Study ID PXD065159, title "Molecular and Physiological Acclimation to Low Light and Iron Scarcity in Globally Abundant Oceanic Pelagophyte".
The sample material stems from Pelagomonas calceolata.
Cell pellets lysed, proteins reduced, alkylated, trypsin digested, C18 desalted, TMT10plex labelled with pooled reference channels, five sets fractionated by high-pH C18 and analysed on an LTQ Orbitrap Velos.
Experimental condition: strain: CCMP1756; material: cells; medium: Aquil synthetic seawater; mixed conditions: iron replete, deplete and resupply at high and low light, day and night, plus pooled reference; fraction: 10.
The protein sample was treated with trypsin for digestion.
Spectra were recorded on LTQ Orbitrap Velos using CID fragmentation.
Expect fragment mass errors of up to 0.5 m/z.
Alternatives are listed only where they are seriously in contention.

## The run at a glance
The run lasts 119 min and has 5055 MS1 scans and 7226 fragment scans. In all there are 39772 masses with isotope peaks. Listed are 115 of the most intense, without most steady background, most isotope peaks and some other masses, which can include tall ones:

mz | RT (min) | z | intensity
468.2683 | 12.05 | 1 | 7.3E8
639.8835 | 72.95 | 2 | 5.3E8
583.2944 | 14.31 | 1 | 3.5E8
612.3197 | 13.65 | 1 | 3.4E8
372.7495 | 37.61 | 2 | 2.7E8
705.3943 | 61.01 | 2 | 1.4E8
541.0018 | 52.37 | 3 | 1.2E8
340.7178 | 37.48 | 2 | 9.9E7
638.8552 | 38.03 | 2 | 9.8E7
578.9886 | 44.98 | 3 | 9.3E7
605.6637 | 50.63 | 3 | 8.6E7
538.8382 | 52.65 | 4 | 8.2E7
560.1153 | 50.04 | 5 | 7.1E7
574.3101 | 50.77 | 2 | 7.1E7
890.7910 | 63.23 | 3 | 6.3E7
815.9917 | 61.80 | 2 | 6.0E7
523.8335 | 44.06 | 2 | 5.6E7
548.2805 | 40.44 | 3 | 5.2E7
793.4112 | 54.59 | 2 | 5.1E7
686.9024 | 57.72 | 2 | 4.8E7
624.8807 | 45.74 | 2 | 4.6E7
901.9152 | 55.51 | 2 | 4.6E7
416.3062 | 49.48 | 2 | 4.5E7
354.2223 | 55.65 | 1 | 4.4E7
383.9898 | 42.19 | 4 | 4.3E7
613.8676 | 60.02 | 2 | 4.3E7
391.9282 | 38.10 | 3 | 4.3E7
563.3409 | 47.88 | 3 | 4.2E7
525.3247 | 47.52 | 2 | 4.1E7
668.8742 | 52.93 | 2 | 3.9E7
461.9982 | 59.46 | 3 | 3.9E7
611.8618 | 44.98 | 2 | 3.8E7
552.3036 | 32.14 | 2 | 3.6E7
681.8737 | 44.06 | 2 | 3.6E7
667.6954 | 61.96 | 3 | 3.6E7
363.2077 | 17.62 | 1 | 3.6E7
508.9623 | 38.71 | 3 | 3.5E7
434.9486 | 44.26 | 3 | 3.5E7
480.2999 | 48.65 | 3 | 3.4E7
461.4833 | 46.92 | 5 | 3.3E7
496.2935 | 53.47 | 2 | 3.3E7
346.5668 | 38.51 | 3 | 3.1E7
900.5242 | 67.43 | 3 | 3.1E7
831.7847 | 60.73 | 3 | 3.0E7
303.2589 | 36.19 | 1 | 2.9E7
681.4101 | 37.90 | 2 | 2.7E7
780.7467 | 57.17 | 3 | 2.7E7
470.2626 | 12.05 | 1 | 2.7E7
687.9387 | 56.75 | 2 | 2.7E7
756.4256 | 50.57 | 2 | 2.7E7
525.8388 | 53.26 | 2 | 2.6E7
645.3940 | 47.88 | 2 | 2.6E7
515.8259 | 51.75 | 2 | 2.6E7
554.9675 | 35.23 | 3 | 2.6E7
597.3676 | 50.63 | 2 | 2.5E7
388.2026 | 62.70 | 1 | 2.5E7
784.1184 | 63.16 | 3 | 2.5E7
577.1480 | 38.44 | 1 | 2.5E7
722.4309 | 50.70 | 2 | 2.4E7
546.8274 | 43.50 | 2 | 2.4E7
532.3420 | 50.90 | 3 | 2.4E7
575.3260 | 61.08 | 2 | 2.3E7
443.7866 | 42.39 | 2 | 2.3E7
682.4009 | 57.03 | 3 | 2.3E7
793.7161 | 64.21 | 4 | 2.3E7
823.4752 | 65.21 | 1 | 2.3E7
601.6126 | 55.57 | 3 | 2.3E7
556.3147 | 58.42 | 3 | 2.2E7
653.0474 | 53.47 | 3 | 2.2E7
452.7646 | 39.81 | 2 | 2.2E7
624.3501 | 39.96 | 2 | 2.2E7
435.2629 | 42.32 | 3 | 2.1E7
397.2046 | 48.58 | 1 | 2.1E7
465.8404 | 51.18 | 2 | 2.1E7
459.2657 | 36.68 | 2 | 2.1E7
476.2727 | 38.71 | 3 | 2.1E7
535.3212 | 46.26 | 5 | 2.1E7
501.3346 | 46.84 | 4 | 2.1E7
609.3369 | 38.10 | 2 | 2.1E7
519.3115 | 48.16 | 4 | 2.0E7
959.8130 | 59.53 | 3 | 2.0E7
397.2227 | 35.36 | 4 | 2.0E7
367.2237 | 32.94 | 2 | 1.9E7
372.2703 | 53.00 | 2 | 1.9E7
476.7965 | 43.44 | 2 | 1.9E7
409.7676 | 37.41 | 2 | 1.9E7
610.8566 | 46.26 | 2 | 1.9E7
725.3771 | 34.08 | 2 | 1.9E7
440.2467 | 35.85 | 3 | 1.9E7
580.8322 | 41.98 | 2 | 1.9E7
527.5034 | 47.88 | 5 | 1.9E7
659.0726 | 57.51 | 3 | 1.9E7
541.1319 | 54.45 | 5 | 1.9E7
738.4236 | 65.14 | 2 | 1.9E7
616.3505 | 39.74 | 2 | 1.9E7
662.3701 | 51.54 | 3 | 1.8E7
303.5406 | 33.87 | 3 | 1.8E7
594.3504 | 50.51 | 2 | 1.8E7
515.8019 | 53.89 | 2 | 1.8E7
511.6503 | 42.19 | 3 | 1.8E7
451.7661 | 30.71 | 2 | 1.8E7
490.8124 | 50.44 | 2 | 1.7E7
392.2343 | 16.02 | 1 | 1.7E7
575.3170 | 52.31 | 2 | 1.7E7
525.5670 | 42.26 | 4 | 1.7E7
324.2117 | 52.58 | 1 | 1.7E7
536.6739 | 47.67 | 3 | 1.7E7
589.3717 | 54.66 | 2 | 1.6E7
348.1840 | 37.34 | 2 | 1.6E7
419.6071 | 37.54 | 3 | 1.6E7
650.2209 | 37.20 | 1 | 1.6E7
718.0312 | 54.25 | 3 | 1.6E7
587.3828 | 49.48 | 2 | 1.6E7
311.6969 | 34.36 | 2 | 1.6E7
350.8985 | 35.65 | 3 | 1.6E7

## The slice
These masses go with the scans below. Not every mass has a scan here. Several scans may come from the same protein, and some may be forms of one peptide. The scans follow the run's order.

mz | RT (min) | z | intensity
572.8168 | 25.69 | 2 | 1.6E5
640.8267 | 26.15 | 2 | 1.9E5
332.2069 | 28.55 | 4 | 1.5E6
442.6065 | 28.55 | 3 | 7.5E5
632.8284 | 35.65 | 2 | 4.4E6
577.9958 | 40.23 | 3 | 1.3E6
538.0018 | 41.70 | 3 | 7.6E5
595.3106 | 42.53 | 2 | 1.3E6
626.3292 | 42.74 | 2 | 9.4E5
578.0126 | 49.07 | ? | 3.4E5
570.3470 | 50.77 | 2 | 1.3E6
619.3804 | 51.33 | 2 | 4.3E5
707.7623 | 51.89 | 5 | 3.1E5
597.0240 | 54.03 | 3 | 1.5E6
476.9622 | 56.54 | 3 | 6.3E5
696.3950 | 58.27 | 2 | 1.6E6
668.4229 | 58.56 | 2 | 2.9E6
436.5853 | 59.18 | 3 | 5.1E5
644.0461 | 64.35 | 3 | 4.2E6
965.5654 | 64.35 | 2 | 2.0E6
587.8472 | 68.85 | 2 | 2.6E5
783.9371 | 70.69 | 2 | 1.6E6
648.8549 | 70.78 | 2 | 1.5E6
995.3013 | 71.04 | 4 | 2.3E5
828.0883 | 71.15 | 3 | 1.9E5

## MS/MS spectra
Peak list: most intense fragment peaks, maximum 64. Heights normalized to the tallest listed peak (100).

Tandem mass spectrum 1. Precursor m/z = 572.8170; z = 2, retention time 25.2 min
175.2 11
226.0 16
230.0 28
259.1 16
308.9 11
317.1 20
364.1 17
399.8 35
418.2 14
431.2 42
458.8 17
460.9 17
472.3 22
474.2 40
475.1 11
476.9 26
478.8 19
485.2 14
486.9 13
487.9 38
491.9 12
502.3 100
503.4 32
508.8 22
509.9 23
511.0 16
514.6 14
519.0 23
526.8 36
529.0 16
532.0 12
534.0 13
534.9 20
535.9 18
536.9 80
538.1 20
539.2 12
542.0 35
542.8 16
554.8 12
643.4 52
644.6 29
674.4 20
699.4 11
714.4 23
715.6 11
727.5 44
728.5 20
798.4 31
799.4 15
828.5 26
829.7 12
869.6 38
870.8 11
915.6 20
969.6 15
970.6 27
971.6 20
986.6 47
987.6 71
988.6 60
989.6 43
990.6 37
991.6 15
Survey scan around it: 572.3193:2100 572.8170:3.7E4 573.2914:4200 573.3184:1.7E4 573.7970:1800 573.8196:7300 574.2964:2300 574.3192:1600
First choice: (+229.16)-SNAPQAATR
Assignment confidence: firm
From: C3H1-type domain-containing protein (PCAL00307_LOCUS4243, A0A7S3ZNQ5)
Peak identities:
175.2	y(1) +R
418.2	y(4) +AAT
643.4	y(6) +PQ
714.4	y(7) +A
828.5	y(8) +N
317.1	b(1) +(+229.16)-S
431.2	b(2) +N
502.3	b(3) +A
727.5	b(5) +PQ
798.4	b(6) +A
869.6	b(7) +A
970.6	b(8) +T
259.1	y(2)-NH3
474.2	a(3)
699.4	a(5)
503.4	b(3) isotope
644.6	y(6) isotope
715.6	y(7) isotope
728.5	b(5) isotope
799.4	b(6) isotope
870.8	b(7) isotope
971.6	b(8) isotope

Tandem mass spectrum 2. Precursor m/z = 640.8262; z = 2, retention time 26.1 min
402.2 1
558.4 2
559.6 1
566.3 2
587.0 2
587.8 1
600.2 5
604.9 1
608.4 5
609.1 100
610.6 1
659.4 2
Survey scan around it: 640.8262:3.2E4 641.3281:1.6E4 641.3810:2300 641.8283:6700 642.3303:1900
First choice: (+229.16)-TAAGEM(+15.99)AQTR
Assignment confidence: tentative
From: peptidylprolyl isomerase (PECAL_2P30640, A0A8J2SNW8), if the peptide is right
Peak identities: no assignments

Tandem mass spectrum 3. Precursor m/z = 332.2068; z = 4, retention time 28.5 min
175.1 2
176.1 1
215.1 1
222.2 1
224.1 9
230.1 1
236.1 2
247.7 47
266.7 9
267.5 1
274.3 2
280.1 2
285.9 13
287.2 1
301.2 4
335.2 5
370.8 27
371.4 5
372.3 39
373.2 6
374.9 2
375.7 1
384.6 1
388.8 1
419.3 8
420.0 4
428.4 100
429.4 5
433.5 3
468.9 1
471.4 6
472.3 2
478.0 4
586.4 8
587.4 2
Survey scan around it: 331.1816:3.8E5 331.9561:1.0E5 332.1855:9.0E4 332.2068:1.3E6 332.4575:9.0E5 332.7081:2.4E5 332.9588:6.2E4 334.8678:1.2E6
First choice: (+229.16)-AAVDAHK(+229.16)R
Assignment confidence: firm
From: 40S ribosomal protein S18 (PCAL00307_LOCUS14675, A0A7S4E9C7)
Peak identities:
175.1	y(1) +R
266.7	y(2)^2+ +K(+229.16)
335.2	y(3)^2+ +H
370.8	y(4)^2+ +A
247.7	y(4)^3+
428.4	y(5)^2+ +D
285.9	y(5)^3+
478.0	y(6)^2+ +V
301.2	b(1) +(+229.16)-A
372.3	b(2) +A
471.4	b(3) +V
586.4	b(4) +D
419.3	y(5)-H2O^2+
373.2	b(2) isotope
472.3	b(3) isotope
587.4	b(4) isotope

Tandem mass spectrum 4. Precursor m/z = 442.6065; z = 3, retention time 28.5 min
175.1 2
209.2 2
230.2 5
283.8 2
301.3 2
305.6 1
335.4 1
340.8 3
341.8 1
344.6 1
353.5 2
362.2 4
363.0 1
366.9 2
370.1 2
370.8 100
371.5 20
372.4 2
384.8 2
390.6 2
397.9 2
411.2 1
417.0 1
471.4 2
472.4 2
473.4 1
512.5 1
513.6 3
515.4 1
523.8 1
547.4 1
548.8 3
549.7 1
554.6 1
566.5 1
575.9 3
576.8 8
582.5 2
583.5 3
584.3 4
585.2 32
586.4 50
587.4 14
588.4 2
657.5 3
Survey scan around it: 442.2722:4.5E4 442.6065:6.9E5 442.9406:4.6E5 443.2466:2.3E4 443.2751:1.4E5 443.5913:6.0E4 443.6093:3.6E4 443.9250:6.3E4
Same neutral mass as scan 3, in a different charge state and at about the same time. The peaks in common include scan 3's b(4), y(1) and y(4)^2+.
First choice: (+229.16)-AAVDAHK(+229.16)R
Assignment confidence: firm
From: 40S ribosomal protein S18 (PCAL00307_LOCUS14675, A0A7S4E9C7)
Peak identities:
175.1	y(1) +R
370.8	y(4)^2+ +AHK(+229.16)
513.6	y(7)^2+ +AVD
586.4	b(4)
657.5	b(5) +A
587.4	b(4) isotope

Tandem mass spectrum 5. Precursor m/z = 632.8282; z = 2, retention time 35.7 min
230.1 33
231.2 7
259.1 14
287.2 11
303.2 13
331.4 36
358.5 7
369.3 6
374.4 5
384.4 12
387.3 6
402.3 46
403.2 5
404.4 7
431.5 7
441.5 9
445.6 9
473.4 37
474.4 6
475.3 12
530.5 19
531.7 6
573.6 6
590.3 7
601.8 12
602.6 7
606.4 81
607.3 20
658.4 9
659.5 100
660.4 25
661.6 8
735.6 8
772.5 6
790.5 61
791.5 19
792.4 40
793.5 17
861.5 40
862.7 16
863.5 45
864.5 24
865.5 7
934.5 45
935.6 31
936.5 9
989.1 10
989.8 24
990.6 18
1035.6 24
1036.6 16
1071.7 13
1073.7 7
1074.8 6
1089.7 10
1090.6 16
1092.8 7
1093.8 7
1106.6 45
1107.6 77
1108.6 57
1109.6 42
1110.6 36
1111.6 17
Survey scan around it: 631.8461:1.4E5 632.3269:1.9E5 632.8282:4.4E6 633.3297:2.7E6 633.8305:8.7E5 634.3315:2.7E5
First choice: (+229.16)-TAAGEMAQTR
Assignment confidence: firm
From: peptidylprolyl isomerase (PECAL_2P30640, A0A8J2SNW8)
Peak identities:
404.4	y(3) +QTR
475.3	y(4) +A
606.4	y(5) +M
792.4	y(7) +GE
863.5	y(8) +A
934.5	y(9) +A
331.4	b(1) +(+229.16)-T
402.3	b(2) +A
473.4	b(3) +A
530.5	b(4) +G
659.5	b(5) +E
790.5	b(6) +M
861.5	b(7) +A
1090.6	b(9) +QT
387.3	y(3)-NH3
384.4	b(2)-H2O
772.5	b(6)-H2O
1073.7	b(9)-NH3
374.4	a(2)
403.2	b(2) isotope
474.4	b(3) isotope
531.7	b(4) isotope
607.3	y(5) isotope
660.4	b(5) isotope
791.5	b(6) isotope
793.5	y(7) isotope
862.7	b(7) isotope
864.5	y(8) isotope
935.6	y(9) isotope
1074.8	b(9)-NH3 isotope

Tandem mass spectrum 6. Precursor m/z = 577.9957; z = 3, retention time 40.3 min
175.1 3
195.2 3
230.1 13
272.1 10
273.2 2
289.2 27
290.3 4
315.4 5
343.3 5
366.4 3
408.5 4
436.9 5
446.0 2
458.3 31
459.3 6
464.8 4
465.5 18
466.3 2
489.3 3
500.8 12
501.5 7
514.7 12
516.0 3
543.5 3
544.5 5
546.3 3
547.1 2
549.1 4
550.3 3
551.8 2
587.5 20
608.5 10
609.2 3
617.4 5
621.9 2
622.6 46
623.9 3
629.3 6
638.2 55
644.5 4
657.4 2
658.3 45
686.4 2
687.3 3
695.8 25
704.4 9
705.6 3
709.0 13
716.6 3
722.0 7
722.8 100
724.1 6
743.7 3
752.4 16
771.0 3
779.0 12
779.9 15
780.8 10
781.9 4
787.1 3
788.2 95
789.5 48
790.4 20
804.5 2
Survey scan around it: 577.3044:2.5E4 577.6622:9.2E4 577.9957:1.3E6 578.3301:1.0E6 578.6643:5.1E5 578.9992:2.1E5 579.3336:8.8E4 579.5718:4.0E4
First choice: (+229.16)-IDK(+229.16)GGVSGAAENR
Assignment confidence: firm
From: Cytochrome b-c1 complex subunit Rieske, mitochondrial (PECAL_2P21260, A0A8J2SC64)
Peak identities:
175.1	y(1) +R
289.2	y(2) +N
489.3	y(4) +AE
617.4	y(6) +GA
704.4	y(7) +S
638.2	y(11)^2+
695.8	y(12)^2+ +D
343.3	b(1) +(+229.16)-I
458.3	b(2) +D
465.5	b(5)^2+ +K(+229.16)GG
514.7	b(6)^2+ +V
622.6	b(9)^2+ +SGA
658.3	b(10)^2+ +A
722.8	b(11)^2+ +E
779.9	b(12)^2+ +N
272.1	y(2)-NH3

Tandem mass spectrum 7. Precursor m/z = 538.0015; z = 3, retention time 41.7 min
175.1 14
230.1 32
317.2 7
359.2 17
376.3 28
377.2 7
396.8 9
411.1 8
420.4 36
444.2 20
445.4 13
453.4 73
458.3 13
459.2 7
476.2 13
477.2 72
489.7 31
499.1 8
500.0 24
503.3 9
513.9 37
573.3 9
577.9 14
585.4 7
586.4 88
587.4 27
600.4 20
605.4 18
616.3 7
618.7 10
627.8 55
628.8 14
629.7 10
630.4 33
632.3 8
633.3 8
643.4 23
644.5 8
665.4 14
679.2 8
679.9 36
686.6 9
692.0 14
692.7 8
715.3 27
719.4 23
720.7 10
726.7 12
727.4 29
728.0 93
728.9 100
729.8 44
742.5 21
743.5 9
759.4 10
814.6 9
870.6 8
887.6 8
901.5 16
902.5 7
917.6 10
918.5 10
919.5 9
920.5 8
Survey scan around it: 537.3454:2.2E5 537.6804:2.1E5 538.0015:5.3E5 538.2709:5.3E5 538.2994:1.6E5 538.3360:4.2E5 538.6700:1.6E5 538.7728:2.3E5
First choice: (+229.16)-EVQGVAGRPIK(+229.16)
Assignment confidence: firm
From: PDZ domain-containing protein (PCAL00307_LOCUS19572, A0A7S4A587)
Peak identities:
376.3	y(1) +K(+229.16)
586.4	y(3) +PI
577.9	y(9)^2+
627.8	y(10)^2+ +V
359.2	b(1) +(+229.16)-E
458.3	b(2) +V
643.4	b(4) +QG
513.9	y(8)^2+ or b(8)^2+
742.5	b(5) or y(4)
870.6	b(7) or y(6)
377.2	y(1) isotope
587.4	y(3) isotope
644.5	b(4) isotope

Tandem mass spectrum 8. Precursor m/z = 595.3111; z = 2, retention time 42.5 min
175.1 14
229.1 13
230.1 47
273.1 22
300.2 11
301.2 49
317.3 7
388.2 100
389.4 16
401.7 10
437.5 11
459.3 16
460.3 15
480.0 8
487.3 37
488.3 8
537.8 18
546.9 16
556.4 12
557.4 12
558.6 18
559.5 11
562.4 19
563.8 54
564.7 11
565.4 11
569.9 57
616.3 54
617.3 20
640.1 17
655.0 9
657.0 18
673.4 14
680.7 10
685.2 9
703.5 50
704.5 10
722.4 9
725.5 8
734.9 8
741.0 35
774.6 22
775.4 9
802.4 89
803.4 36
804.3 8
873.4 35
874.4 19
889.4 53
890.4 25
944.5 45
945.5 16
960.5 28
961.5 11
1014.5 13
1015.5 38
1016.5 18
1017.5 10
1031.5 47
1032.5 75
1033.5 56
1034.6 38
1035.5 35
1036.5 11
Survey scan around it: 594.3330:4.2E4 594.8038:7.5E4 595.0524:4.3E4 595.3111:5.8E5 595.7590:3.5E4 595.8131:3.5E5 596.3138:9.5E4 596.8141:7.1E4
First choice: (+229.16)-AWEGEAAAR
Assignment confidence: firm
From: GRIP domain-containing protein (PCAL00307_LOCUS10688, A0A7S3ZVF3)
Peak identities:
175.1	y(1) +R
317.3	y(3) +AA
388.2	y(4) +A
703.5	y(7) +EGE
889.4	y(8) +W
301.2	b(1) +(+229.16)-A
487.3	b(2) +W
616.3	b(3) +E
673.4	b(4) +G
802.4	b(5) +E
873.4	b(6) +A
944.5	b(7) +A
1015.5	b(8) +A
229.1	y(2)-NH3
300.2	y(3)-NH3
273.1	a(1)
459.3	a(2)
389.4	y(4) isotope
488.3	b(2) isotope
617.3	b(3) isotope
704.5	y(7) isotope
803.4	b(5) isotope
874.4	b(6) isotope
890.4	y(8) isotope
945.5	b(7) isotope
1016.5	b(8) isotope

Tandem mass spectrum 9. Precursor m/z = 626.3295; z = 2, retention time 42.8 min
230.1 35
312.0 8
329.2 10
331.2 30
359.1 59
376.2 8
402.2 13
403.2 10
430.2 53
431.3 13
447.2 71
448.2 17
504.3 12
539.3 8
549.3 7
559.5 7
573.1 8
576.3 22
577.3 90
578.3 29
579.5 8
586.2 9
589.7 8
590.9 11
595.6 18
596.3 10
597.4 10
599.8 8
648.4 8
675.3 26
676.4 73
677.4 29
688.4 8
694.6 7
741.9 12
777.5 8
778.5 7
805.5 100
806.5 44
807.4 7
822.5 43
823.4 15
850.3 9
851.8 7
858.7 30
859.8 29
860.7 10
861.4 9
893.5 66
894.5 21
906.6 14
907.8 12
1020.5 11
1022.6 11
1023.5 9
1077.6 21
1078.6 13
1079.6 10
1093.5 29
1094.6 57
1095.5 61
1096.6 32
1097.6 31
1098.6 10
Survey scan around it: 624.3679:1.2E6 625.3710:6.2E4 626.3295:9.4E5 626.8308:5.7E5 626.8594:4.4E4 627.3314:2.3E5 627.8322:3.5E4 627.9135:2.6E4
First choice: (+229.16)-EAFVETNGR
Assignment confidence: firm
From: GRIP domain-containing protein (PCAL00307_LOCUS10688, A0A7S3ZVF3)
Peak identities:
447.2	y(4)
576.3	y(5) +E
675.3	y(6) +V
822.5	y(7) +F
893.5	y(8) +A
359.1	b(1) +(+229.16)-E
430.2	b(2) +A
577.3	b(3) +F
676.4	b(4) +V
805.5	b(5) +E
906.6	b(6) +T
1020.5	b(7) +N
1077.6	b(8) +G
559.5	b(3)-H2O
331.2	a(1)
402.2	a(2)
549.3	a(3)
648.4	a(4)
777.5	a(5)
329.2	y(3)-NH3 or y(6)-H2O^2+
431.3	b(2) isotope
448.2	y(4) isotope
578.3	b(3) isotope
677.4	b(4) isotope
806.5	b(5) isotope
823.4	y(7) isotope
894.5	y(8) isotope
1078.6	b(8) isotope

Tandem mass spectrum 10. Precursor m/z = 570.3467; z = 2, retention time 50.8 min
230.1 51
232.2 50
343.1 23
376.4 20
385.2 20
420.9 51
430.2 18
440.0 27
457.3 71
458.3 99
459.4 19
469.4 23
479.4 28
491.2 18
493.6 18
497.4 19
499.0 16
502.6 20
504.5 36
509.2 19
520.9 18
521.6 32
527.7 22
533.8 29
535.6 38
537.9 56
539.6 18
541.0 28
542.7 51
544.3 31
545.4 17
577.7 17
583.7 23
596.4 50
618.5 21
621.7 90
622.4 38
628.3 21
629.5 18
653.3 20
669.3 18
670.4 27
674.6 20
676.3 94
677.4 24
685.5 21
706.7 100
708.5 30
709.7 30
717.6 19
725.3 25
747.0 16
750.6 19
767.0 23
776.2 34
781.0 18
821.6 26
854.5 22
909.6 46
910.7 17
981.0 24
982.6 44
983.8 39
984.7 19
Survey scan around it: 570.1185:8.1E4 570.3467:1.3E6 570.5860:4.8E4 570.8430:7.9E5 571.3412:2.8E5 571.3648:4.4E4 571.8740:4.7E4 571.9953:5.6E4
First choice: no peptide assigned

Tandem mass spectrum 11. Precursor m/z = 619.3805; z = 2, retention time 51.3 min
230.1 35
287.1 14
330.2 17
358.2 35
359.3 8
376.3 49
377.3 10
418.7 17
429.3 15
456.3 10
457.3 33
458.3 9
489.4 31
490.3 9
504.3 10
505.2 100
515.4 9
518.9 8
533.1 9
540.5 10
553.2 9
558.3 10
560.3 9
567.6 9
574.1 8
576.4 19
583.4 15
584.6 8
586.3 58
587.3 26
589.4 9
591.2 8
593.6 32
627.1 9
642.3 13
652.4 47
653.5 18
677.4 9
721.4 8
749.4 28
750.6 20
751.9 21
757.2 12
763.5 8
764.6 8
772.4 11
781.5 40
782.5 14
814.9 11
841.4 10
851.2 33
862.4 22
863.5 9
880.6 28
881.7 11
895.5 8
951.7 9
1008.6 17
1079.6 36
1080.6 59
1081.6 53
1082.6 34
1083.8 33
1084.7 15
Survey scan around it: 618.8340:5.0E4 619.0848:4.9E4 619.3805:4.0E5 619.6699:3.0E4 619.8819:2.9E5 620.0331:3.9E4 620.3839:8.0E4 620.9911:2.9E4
First choice: (+229.16)-GAVEYLK(+229.16)
Assignment confidence: firm
From: GRIP domain-containing protein (PCAL00307_LOCUS10688, A0A7S3ZVF3)
Peak identities:
376.3	y(1) +K(+229.16)
489.4	y(2) +L
652.4	y(3) +Y
781.5	y(4) +E
880.6	y(5) +V
951.7	y(6) +A
287.1	b(1) +(+229.16)-G
358.2	b(2) +A
457.3	b(3) +V
586.3	b(4) +E
749.4	b(5) +Y
862.4	b(6) +L
763.5	y(4)-H2O
330.2	a(2)
429.3	a(3)
558.3	a(4)
721.4	a(5)
359.3	b(2) isotope
377.3	y(1) isotope
458.3	b(3) isotope
490.3	y(2) isotope
587.3	b(4) isotope
653.5	y(3) isotope
782.5	y(4) isotope
863.5	b(6) isotope
881.7	y(5) isotope

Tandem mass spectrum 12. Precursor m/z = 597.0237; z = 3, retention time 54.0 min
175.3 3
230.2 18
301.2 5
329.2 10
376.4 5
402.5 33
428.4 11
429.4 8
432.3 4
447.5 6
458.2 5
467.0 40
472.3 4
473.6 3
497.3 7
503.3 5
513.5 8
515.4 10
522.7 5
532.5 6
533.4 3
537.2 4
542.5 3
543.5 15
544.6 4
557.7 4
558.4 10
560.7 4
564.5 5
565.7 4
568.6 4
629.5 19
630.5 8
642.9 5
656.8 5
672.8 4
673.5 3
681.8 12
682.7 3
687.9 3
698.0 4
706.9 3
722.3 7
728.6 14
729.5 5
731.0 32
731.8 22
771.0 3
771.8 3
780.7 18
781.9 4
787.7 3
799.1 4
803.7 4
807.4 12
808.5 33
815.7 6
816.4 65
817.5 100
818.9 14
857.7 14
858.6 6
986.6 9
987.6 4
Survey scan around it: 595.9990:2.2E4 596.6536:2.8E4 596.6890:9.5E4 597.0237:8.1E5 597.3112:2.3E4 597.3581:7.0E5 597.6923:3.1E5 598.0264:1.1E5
First choice: (+229.16)-VVSNVEESLAK(+229.16)R
Assignment confidence: firm
From: L-type lectin-like domain-containing protein (PECAL_2P19680, A0A8J2WUK2)
Peak identities:
175.3	y(1) +R
532.5	y(2) +K(+229.16)
803.7	y(5) +SLA
402.5	y(5)^2+
467.0	y(6)^2+ +E
681.8	y(10)^2+
731.0	y(11)^2+ +V
329.2	b(1) +(+229.16)-V
428.4	b(2) +V
515.4	b(3) +S
728.6	b(5) +NV
986.6	b(7) +EE
301.2	a(1)
629.5	b(4) or b(10)^2+
729.5	b(5) isotope
987.6	b(7) isotope

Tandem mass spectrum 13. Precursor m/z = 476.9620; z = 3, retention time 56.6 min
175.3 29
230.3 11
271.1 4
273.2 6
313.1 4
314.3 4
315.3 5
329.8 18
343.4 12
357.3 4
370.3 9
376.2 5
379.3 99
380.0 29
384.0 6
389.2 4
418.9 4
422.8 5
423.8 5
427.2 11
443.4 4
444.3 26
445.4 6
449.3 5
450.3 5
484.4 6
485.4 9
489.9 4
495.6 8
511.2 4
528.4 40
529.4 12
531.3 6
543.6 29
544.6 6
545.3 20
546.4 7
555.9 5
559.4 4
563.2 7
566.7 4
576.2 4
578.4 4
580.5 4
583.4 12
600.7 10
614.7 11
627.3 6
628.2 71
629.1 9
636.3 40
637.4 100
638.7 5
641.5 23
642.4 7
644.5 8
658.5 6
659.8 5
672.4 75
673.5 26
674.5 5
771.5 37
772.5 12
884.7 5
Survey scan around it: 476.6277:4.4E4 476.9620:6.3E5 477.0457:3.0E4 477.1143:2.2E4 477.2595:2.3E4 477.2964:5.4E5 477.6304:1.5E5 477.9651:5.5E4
First choice: (+229.16)-LEAEVLTLRR
Assignment confidence: good
From: GRIP domain-containing protein (PCAL00307_LOCUS10688, A0A7S3ZVF3)
Peak identities:
175.3	y(1) +R
545.3	y(4) +TLR
658.5	y(5) +L
329.8	y(5)^2+
379.3	y(6)^2+ +V
343.4	b(1) +(+229.16)-L
672.4	b(4) +EAE
771.5	b(5) +V
884.7	b(6) +L
628.2	b(9)^2+ +TLR
528.4	y(4)-NH3
641.5	y(5)-NH3
370.3	y(6)-H2O^2+
315.3	a(1)
444.3	y(3) or a(2)
543.6	b(3) or y(9)^2+
529.4	y(4)-NH3 isotope
546.4	y(4) isotope
642.4	y(5)-NH3 isotope
673.5	b(4) isotope
772.5	b(5) isotope

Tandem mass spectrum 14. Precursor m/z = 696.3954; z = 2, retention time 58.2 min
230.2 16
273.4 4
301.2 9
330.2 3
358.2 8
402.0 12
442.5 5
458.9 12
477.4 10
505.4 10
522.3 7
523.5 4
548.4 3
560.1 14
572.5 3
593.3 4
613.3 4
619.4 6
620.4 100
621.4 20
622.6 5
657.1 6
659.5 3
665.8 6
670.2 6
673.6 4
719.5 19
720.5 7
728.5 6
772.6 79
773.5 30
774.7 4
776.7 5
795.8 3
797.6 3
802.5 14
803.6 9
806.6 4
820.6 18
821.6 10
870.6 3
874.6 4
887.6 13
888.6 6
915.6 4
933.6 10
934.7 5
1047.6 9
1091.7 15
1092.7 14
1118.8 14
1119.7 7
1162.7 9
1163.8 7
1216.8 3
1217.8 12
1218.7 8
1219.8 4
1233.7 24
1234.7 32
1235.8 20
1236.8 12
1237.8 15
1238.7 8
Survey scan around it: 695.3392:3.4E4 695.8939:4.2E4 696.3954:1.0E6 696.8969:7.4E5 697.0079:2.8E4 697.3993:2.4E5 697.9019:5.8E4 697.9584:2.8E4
First choice: (+229.16)-AGFDVTINAVR
Assignment confidence: firm
From: peptidylprolyl isomerase (PECAL_2P30640, A0A8J2SNW8)
Peak identities:
572.5	y(5)
673.6	y(6) +T
772.6	y(7) +V
887.6	y(8) +D
1091.7	y(10) +GF
301.2	b(1) +(+229.16)-A
358.2	b(2) +G
505.4	b(3) +F
620.4	b(4) +D
719.5	b(5) +V
820.6	b(6) +T
933.6	b(7) +I
1047.6	b(8) +N
1118.8	b(9) +A
1217.8	b(10) +V
870.6	y(8)-NH3
802.5	b(6)-H2O
915.6	b(7)-H2O
273.4	a(1)
330.2	a(2)
477.4	a(3)
621.4	b(4) isotope
720.5	b(5) isotope
773.5	y(7) isotope
803.6	b(6)-H2O isotope
821.6	b(6) isotope
888.6	y(8) isotope
934.7	b(7) isotope
1119.7	b(9) isotope
1218.7	b(10) isotope

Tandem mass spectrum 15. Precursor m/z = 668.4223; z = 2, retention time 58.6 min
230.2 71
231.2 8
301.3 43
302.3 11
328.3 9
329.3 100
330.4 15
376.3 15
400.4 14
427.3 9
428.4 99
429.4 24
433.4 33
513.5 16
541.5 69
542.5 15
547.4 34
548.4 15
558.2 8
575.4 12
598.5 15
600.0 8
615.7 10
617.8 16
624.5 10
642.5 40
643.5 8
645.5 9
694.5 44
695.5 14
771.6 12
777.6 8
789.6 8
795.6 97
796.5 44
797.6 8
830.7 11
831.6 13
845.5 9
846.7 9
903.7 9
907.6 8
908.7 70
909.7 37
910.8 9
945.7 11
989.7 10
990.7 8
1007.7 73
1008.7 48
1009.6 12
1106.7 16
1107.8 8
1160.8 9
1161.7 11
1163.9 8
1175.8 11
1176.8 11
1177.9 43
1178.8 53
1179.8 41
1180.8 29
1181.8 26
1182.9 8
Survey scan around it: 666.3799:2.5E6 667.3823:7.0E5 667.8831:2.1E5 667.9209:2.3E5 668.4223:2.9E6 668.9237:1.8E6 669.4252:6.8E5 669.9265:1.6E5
First choice: (+229.16)-VVITFNGK(+229.16)
Assignment confidence: firm
From: Cyanate lyase C-terminal domain-containing protein (PCAL00307_LOCUS7140, A0A7S3ZS37)
Peak identities:
376.3	y(1) +K(+229.16)
433.4	y(2) +G
547.4	y(3) +N
694.5	y(4) +F
795.6	y(5) +T
908.7	y(6) +I
1007.7	y(7) +V
329.3	b(1) +(+229.16)-V
428.4	b(2) +V
541.5	b(3) +I
642.5	b(4) +T
789.6	b(5) +F
903.7	b(6) +N
777.6	y(5)-H2O
989.7	y(7)-H2O
624.5	b(4)-H2O
771.6	b(5)-H2O
301.3	a(1)
400.4	a(2)
513.5	a(3)
429.4	b(2) isotope
542.5	b(3) isotope
548.4	y(3) isotope
643.5	b(4) isotope
695.5	y(4) isotope
796.5	y(5) isotope
909.7	y(6) isotope
1008.7	y(7) isotope

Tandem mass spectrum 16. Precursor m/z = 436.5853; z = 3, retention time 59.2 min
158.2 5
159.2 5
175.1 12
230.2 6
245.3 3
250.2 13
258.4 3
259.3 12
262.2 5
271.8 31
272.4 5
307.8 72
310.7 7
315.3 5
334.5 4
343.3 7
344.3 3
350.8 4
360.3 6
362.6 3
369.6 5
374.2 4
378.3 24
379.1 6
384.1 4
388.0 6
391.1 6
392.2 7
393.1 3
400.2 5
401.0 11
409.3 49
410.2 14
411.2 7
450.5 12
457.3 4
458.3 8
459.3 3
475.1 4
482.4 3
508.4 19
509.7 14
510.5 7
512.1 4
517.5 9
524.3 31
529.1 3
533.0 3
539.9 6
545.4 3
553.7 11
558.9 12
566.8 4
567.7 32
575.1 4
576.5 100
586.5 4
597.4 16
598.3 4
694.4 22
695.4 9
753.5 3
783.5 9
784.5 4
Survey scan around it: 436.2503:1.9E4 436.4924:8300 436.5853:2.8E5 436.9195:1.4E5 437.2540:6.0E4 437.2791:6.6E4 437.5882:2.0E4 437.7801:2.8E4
First choice: (+229.16)-LRDWVFSR
Assignment confidence: firm
From: leucine--tRNA ligase (PECAL_4P12440, A0A8J2WZM2)
Peak identities:
175.1	y(1) +R
262.2	y(2) +S
409.3	y(3) +F
508.4	y(4) +V
694.4	y(5) +W
343.3	b(1) +(+229.16)-L
250.2	b(2)^2+ +R
307.8	b(3)^2+ +D
401.0	b(4)^2+ +W
450.5	b(5)^2+ +V
524.3	b(6)^2+ +F
567.7	b(7)^2+ +S
597.4	b(3)-NH3
783.5	b(4)-NH3
315.3	a(1)
586.5	a(3)
410.2	y(3) isotope
598.3	b(3)-NH3 isotope
695.4	y(5) isotope
784.5	b(4)-NH3 isotope

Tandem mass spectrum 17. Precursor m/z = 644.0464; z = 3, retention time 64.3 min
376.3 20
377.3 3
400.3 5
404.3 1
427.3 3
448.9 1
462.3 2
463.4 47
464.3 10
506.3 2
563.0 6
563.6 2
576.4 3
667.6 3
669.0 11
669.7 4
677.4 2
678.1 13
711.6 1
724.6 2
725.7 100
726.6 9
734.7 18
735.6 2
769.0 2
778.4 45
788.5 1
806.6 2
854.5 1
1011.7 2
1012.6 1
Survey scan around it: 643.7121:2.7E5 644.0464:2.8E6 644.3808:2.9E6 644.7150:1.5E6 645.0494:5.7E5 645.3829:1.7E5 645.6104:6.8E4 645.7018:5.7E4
First choice: (+229.16)-AVPGISAADLETISK(+229.16)
Assignment confidence: firm
From: Cyanate lyase C-terminal domain-containing protein (PCAL00307_LOCUS7140, A0A7S3ZS37)
Peak identities:
376.3	y(1) +K(+229.16)
463.4	y(2) +S
576.4	y(3) +I
677.4	y(4) +T
806.6	y(5) +E
400.3	b(2) +(+229.16)-AV
667.6	b(5) +PGI
1011.7	b(9)
506.3	b(9)^2+
563.0	b(10)^2+ +L
678.1	b(12)^2+ +ET
734.7	b(13)^2+ +I
778.4	b(14)^2+ +S
669.0	b(12)-H2O^2+
725.7	b(13)-H2O^2+
769.0	b(14)-H2O^2+
377.3	y(1) isotope
464.3	y(2) isotope
1012.6	b(9) isotope

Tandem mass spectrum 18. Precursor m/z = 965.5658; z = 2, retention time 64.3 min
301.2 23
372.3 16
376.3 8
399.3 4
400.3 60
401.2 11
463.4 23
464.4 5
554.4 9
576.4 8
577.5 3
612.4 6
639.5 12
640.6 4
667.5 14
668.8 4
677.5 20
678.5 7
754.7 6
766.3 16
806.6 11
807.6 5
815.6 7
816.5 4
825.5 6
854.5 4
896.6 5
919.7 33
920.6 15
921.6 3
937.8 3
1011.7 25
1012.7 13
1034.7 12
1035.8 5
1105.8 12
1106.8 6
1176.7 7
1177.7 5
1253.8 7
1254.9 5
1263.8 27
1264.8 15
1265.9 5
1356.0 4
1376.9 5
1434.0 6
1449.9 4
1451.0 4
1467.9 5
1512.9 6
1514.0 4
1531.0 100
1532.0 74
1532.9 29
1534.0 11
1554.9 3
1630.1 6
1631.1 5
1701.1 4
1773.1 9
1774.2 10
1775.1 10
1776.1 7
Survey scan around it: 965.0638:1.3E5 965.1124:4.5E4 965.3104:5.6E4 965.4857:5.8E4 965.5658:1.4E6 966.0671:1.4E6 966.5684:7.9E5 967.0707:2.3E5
Same neutral mass as scan 17, at another charge and at about the same time. The peaks in common include scan 17's b(2), b(5), b(9), y(1), y(2), y(3), y(4) and y(5).
First choice: (+229.16)-AVPGISAADLETISK(+229.16)
Assignment confidence: firm
From: Cyanate lyase C-terminal domain-containing protein (PCAL00307_LOCUS7140, A0A7S3ZS37)
Peak identities:
376.3	y(1) +K(+229.16)
463.4	y(2) +S
576.4	y(3) +I
677.5	y(4) +T
806.6	y(5) +E
919.7	y(6) +L
1034.7	y(7) +D
1105.8	y(8) +A
1176.7	y(9) +A
1263.8	y(10) +S
1376.9	y(11) +I
1434.0	y(12) +G
1531.0	y(13) +P
766.3	y(13)^2+
1630.1	y(14) +V
815.6	y(14)^2+
301.2	b(1) +(+229.16)-A
400.3	b(2) +V
554.4	b(4) +PG
667.5	b(5) +I
754.7	b(6) +S
825.5	b(7) +A
896.6	b(8) +A
1011.7	b(9) +D
1253.8	b(11) +LE
1467.9	b(13) +TI
1554.9	b(14) +S
1512.9	y(13)-H2O
1449.9	b(13)-H2O
372.3	a(2)
639.5	a(5)
401.2	b(2) isotope
464.4	y(2) isotope
577.5	y(3) isotope
678.5	y(4) isotope
920.6	y(6) isotope
1012.7	b(9) isotope
1035.8	y(7) isotope
1177.7	y(9) isotope
1254.9	b(11) isotope
1264.8	y(10) isotope
1451.0	b(13)-H2O isotope
1532.0	y(13) isotope
1631.1	y(14) isotope

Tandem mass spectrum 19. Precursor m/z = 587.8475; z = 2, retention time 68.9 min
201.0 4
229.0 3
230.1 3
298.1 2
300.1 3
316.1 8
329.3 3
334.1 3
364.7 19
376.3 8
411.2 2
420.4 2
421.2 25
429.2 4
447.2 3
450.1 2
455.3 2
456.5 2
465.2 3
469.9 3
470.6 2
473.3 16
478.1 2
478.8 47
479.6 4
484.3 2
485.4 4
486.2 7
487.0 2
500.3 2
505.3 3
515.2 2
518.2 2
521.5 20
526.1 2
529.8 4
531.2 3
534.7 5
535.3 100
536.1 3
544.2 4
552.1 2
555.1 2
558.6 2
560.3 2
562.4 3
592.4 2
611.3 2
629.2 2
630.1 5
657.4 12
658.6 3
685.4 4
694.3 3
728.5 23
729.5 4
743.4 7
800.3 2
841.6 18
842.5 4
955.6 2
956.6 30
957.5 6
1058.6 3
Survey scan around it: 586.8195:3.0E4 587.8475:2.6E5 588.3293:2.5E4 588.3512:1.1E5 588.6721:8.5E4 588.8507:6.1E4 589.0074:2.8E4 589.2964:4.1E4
First choice: (+229.16)-AATLAALDLS
Assignment confidence: good
From: GRIP domain-containing protein (PCAL00307_LOCUS10688, A0A7S3ZVF3)
Peak identities:
334.1	y(3) +DLS
447.2	y(4) +L
518.2	y(5) +A
473.3	b(3) +(+229.16)-AAT
657.4	b(5) +LA
728.5	b(6) +A
841.6	b(7) +L
956.6	b(8) +D
316.1	y(3)-H2O
429.2	y(4)-H2O
455.3	b(3)-H2O
658.6	b(5) isotope
729.5	b(6) isotope
842.5	b(7) isotope
957.5	b(8) isotope

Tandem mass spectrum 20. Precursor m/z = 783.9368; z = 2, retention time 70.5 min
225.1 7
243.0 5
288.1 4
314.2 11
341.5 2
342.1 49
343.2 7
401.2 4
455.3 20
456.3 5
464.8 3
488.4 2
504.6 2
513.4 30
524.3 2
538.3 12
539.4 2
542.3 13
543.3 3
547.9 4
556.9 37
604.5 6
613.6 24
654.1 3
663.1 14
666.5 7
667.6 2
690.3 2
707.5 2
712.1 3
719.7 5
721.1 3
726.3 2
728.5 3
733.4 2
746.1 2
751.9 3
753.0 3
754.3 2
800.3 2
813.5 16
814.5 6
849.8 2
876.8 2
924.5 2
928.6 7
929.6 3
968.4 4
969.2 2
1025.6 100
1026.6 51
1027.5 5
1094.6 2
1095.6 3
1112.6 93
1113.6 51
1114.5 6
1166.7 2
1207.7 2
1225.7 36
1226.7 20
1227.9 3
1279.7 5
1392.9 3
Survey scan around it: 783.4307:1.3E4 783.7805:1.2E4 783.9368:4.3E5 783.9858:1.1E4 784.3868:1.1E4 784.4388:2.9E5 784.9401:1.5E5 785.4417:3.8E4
First choice: (+42.01)-SLVISPDFQHILR
Assignment confidence: firm
From: 40S ribosomal protein S18 (PCAL00307_LOCUS14675, A0A7S4E9C7)
Peak identities:
288.1	y(2) +LR
401.2	y(3) +I
538.3	y(4) +H
666.5	y(5) +Q
813.5	y(6) +F
928.6	y(7) +D
464.8	y(7)^2+
1025.6	y(8) +P
513.4	y(8)^2+
1112.6	y(9) +S
556.9	y(9)^2+
1225.7	y(10) +I
613.6	y(10)^2+
663.1	y(11)^2+ +V
243.0	b(2) +(+42.01)-SL
342.1	b(3) +V
455.3	b(4) +I
542.3	b(5) +S
754.3	b(7) +PD
1166.7	b(10) +FQH
1279.7	b(11) +I
1392.9	b(12) +L
1094.6	y(9)-H2O
1095.6	y(9)-NH3
1207.7	y(10)-H2O
225.1	b(2)-H2O
524.3	b(5)-H2O
314.2	a(3)
456.3	b(4) isotope
539.4	y(4) isotope
543.3	b(5) isotope
667.6	y(5) isotope
814.5	y(6) isotope
929.6	y(7) isotope
1026.6	y(8) isotope
1113.6	y(9) isotope
1226.7	y(10) isotope

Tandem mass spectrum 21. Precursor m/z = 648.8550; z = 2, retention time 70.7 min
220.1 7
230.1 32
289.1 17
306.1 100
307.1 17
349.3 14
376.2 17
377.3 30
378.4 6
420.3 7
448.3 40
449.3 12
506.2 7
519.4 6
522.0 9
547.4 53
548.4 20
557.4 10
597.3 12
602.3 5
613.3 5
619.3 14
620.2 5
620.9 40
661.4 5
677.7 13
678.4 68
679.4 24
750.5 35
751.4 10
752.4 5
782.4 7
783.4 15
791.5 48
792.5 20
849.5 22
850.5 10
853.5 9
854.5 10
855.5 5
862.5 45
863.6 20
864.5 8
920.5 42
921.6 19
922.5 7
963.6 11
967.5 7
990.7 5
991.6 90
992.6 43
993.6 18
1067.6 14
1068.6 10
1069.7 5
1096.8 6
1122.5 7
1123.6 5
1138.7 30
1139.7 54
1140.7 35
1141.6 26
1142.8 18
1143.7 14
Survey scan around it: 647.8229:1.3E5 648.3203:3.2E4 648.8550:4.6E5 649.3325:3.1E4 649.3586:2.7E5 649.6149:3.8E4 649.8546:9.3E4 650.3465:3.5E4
First choice: (+229.16)-FAVMLAEMR
Assignment confidence: firm
From: peptidylprolyl isomerase (PECAL_2P30640, A0A8J2SNW8)
Peak identities:
306.1	y(2) +MR
506.2	y(4) +AE
619.3	y(5) +L
750.5	y(6) +M
849.5	y(7) +V
920.5	y(8) +A
377.3	b(1) +(+229.16)-F
448.3	b(2) +A
547.4	b(3) +V
678.4	b(4) +M
791.5	b(5) +L
862.5	b(6) +A
991.6	b(7) +E
1122.5	b(8) +M
289.1	y(2)-NH3
602.3	y(5)-NH3
661.4	b(4)-NH3
349.3	a(1)
420.3	a(2)
519.4	a(3)
963.6	a(7)
378.4	b(1) isotope
449.3	b(2) isotope
548.4	b(3) isotope
620.2	y(5) isotope
679.4	b(4) isotope
751.4	y(6) isotope
792.5	b(5) isotope
850.5	y(7) isotope
863.6	b(6) isotope
921.6	y(8) isotope
992.6	b(7) isotope
1123.6	b(8) isotope

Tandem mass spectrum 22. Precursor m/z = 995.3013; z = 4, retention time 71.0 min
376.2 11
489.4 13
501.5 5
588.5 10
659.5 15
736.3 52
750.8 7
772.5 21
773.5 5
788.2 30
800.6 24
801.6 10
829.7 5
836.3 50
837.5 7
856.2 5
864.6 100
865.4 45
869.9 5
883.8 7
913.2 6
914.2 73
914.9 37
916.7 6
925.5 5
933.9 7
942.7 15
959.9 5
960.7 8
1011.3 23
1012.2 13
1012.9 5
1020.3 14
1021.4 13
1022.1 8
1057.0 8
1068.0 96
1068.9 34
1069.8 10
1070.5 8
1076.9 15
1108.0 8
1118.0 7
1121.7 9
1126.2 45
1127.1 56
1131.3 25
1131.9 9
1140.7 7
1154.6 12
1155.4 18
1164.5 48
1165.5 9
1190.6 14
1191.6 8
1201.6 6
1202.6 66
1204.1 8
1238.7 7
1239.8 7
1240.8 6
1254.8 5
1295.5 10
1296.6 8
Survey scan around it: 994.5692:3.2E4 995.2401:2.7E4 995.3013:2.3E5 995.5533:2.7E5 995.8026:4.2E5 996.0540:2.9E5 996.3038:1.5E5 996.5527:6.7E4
First choice: (+229.16)-ATVTGIGLGDGSMNAYEATLVGAEPEK(+229.16)DIAVLK(+229.16)
Assignment confidence: firm
From: PDZ domain-containing protein (PCAL00307_LOCUS19572, A0A7S4A587)
Peak identities:
376.2	y(1) +K(+229.16)
489.4	y(2) +L
588.5	y(3) +V
659.5	y(4) +A
736.3	y(9)^2+
800.6	y(10)^2+ +E
836.3	y(11)^2+ +A
864.6	y(12)^2+ +G
914.2	y(13)^2+ +V
1057.0	y(16)^2+ +ATL
1202.6	y(18)^2+ +YE
1295.5	y(20)^2+ +NA
501.5	b(3) +(+229.16)-ATV
942.7	b(8)
788.2	b(15)^2+
1020.3	b(19)^2+
1076.9	b(20)^2+ +L
1126.2	b(21)^2+ +V
1154.6	b(22)^2+ +G
1190.6	b(23)^2+ +A
1254.8	b(24)^2+ +E
960.7	b(18)-H2O^2+
1011.3	b(19)-H2O^2+
772.5	b(6) or y(5)

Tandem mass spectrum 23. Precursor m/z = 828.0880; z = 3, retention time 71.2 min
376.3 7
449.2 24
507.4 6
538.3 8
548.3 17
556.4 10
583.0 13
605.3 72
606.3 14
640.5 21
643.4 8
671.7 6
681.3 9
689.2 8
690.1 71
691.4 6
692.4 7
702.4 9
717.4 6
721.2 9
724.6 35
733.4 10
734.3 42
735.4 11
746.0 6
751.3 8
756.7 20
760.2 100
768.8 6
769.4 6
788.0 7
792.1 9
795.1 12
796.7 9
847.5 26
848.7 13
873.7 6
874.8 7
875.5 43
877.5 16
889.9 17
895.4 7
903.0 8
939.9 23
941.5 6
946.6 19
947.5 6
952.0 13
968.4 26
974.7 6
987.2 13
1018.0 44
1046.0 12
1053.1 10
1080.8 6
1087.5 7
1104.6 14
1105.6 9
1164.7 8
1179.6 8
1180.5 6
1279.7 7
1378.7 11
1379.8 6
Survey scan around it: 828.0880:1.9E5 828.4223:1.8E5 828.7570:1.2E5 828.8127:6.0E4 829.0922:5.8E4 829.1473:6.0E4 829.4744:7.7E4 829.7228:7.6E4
First choice: (+229.16)-VQVSSFSEADVSAVLEGVC(+57.02)NR
Assignment confidence: firm
From: DUF3456 domain-containing protein (PECAL_1P23570, A0A8J2WF14)
Peak identities:
449.2	y(3) +C(+57.02)NR
548.3	y(4) +V
605.3	y(5) +G
734.3	y(6) +E
847.5	y(7) +L
1104.6	y(10) +SAV
760.2	y(14)^2+
556.4	b(3) +(+229.16)-VQV
643.4	b(4) +S
877.5	b(6) +SF
1164.7	b(9) +SEA
583.0	b(9)^2+
1279.7	b(10) +D
640.5	b(10)^2+
1378.7	b(11) +V
690.1	b(11)^2+
733.4	b(12)^2+ +S
939.9	b(16)^2+
968.4	b(17)^2+ +G
1018.0	b(18)^2+ +V
717.4	y(6)-NH3
1087.5	y(10)-NH3
538.3	b(3)-H2O
724.6	b(12)-H2O^2+
946.6	y(8) or b(7)-H2O
606.3	y(5) isotope
735.4	y(6) isotope
1105.6	y(10) isotope
1379.8	b(11) isotope

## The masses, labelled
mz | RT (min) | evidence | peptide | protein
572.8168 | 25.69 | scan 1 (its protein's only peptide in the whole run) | (+229.16)-SNAPQAATR | C3H1-type domain-containing protein (A0A7S3ZNQ5) (rests on one peptide)
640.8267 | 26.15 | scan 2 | (+229.16)-TAAGEM(+15.99)AQTR (uncertain) | peptidylprolyl isomerase (A0A8J2SNW8), if the peptide is right
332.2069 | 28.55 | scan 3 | (+229.16)-AAVDAHK(+229.16)R | 40S ribosomal protein S18 (A0A7S4E9C7)
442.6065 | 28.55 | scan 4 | (+229.16)-AAVDAHK(+229.16)R | 40S ribosomal protein S18 (A0A7S4E9C7)
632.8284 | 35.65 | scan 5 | (+229.16)-TAAGEMAQTR | peptidylprolyl isomerase (A0A8J2SNW8)
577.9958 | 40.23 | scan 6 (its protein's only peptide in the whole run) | (+229.16)-IDK(+229.16)GGVSGAAENR | Cytochrome b-c1 complex subunit Rieske, mitochondrial (A0A8J2SC64) (rests on one peptide)
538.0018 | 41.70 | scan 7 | (+229.16)-EVQGVAGRPIK(+229.16) | PDZ domain-containing protein (A0A7S4A587)
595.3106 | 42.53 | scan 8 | (+229.16)-AWEGEAAAR | GRIP domain-containing protein (A0A7S3ZVF3)
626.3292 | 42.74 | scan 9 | (+229.16)-EAFVETNGR | GRIP domain-containing protein (A0A7S3ZVF3)
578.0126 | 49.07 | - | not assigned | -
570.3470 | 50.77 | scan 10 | not assigned | -
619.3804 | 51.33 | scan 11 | (+229.16)-GAVEYLK(+229.16) | GRIP domain-containing protein (A0A7S3ZVF3)
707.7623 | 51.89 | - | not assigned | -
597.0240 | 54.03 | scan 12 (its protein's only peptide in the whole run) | (+229.16)-VVSNVEESLAK(+229.16)R | L-type lectin-like domain-containing protein (A0A8J2WUK2) (rests on one peptide)
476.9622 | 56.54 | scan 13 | (+229.16)-LEAEVLTLRR | GRIP domain-containing protein (A0A7S3ZVF3)
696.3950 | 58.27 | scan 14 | (+229.16)-AGFDVTINAVR | peptidylprolyl isomerase (A0A8J2SNW8)
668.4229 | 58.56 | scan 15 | (+229.16)-VVITFNGK(+229.16) | Cyanate lyase C-terminal domain-containing protein (A0A7S3ZS37)
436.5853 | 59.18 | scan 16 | (+229.16)-LRDWVFSR | leucine--tRNA ligase (A0A8J2WZM2)
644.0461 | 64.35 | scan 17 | (+229.16)-AVPGISAADLETISK(+229.16) | Cyanate lyase C-terminal domain-containing protein (A0A7S3ZS37)
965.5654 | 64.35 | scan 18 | (+229.16)-AVPGISAADLETISK(+229.16) | Cyanate lyase C-terminal domain-containing protein (A0A7S3ZS37)
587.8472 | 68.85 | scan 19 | (+229.16)-AATLAALDLS | GRIP domain-containing protein (A0A7S3ZVF3)
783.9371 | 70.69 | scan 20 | (+42.01)-SLVISPDFQHILR | 40S ribosomal protein S18 (A0A7S4E9C7)
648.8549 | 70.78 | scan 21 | (+229.16)-FAVMLAEMR | peptidylprolyl isomerase (A0A8J2SNW8)
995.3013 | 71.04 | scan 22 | (+229.16)-ATVTGIGLGDGSMNAYEATLVGAEPEK(+229.16)DIAVLK(+229.16) | PDZ domain-containing protein (A0A7S4A587)
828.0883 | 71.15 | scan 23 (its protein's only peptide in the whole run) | (+229.16)-VQVSSFSEADVSAVLEGVC(+57.02)NR | DUF3456 domain-containing protein (A0A8J2WF14) (rests on one peptide)

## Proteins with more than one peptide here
- Scans 3, 4 and 20: 2 peptides of 40S ribosomal protein S18 (PCAL00307_LOCUS14675, A0A7S4E9C7). These scans cover residues 37-49 and 83-90 of its 186 residues.
- Scans 5, 14 and 21: 3 peptides of peptidylprolyl isomerase (PECAL_2P30640, A0A8J2SNW8). These scans cover residues 61-70, 289-299 and 372-380 of its 514 residues. Scan 2 may belong here too.
- Scans 7 and 22: 2 peptides of PDZ domain-containing protein (PCAL00307_LOCUS19572, A0A7S4A587). These scans cover residues 170-202 and 251-261 of its 440 residues.
- Scans 8, 9, 11, 13 and 19: 5 peptides of GRIP domain-containing protein (PCAL00307_LOCUS10688, A0A7S3ZVF3). These scans cover residues 282-290, 297-306, 537-545, 551-557 and 784-793 of its 793 residues.
- Scans 15, 17 and 18: 2 peptides of Cyanate lyase C-terminal domain-containing protein (PCAL00307_LOCUS7140, A0A7S3ZS37). These scans cover residues 88-102 and 166-173 of its 194 residues.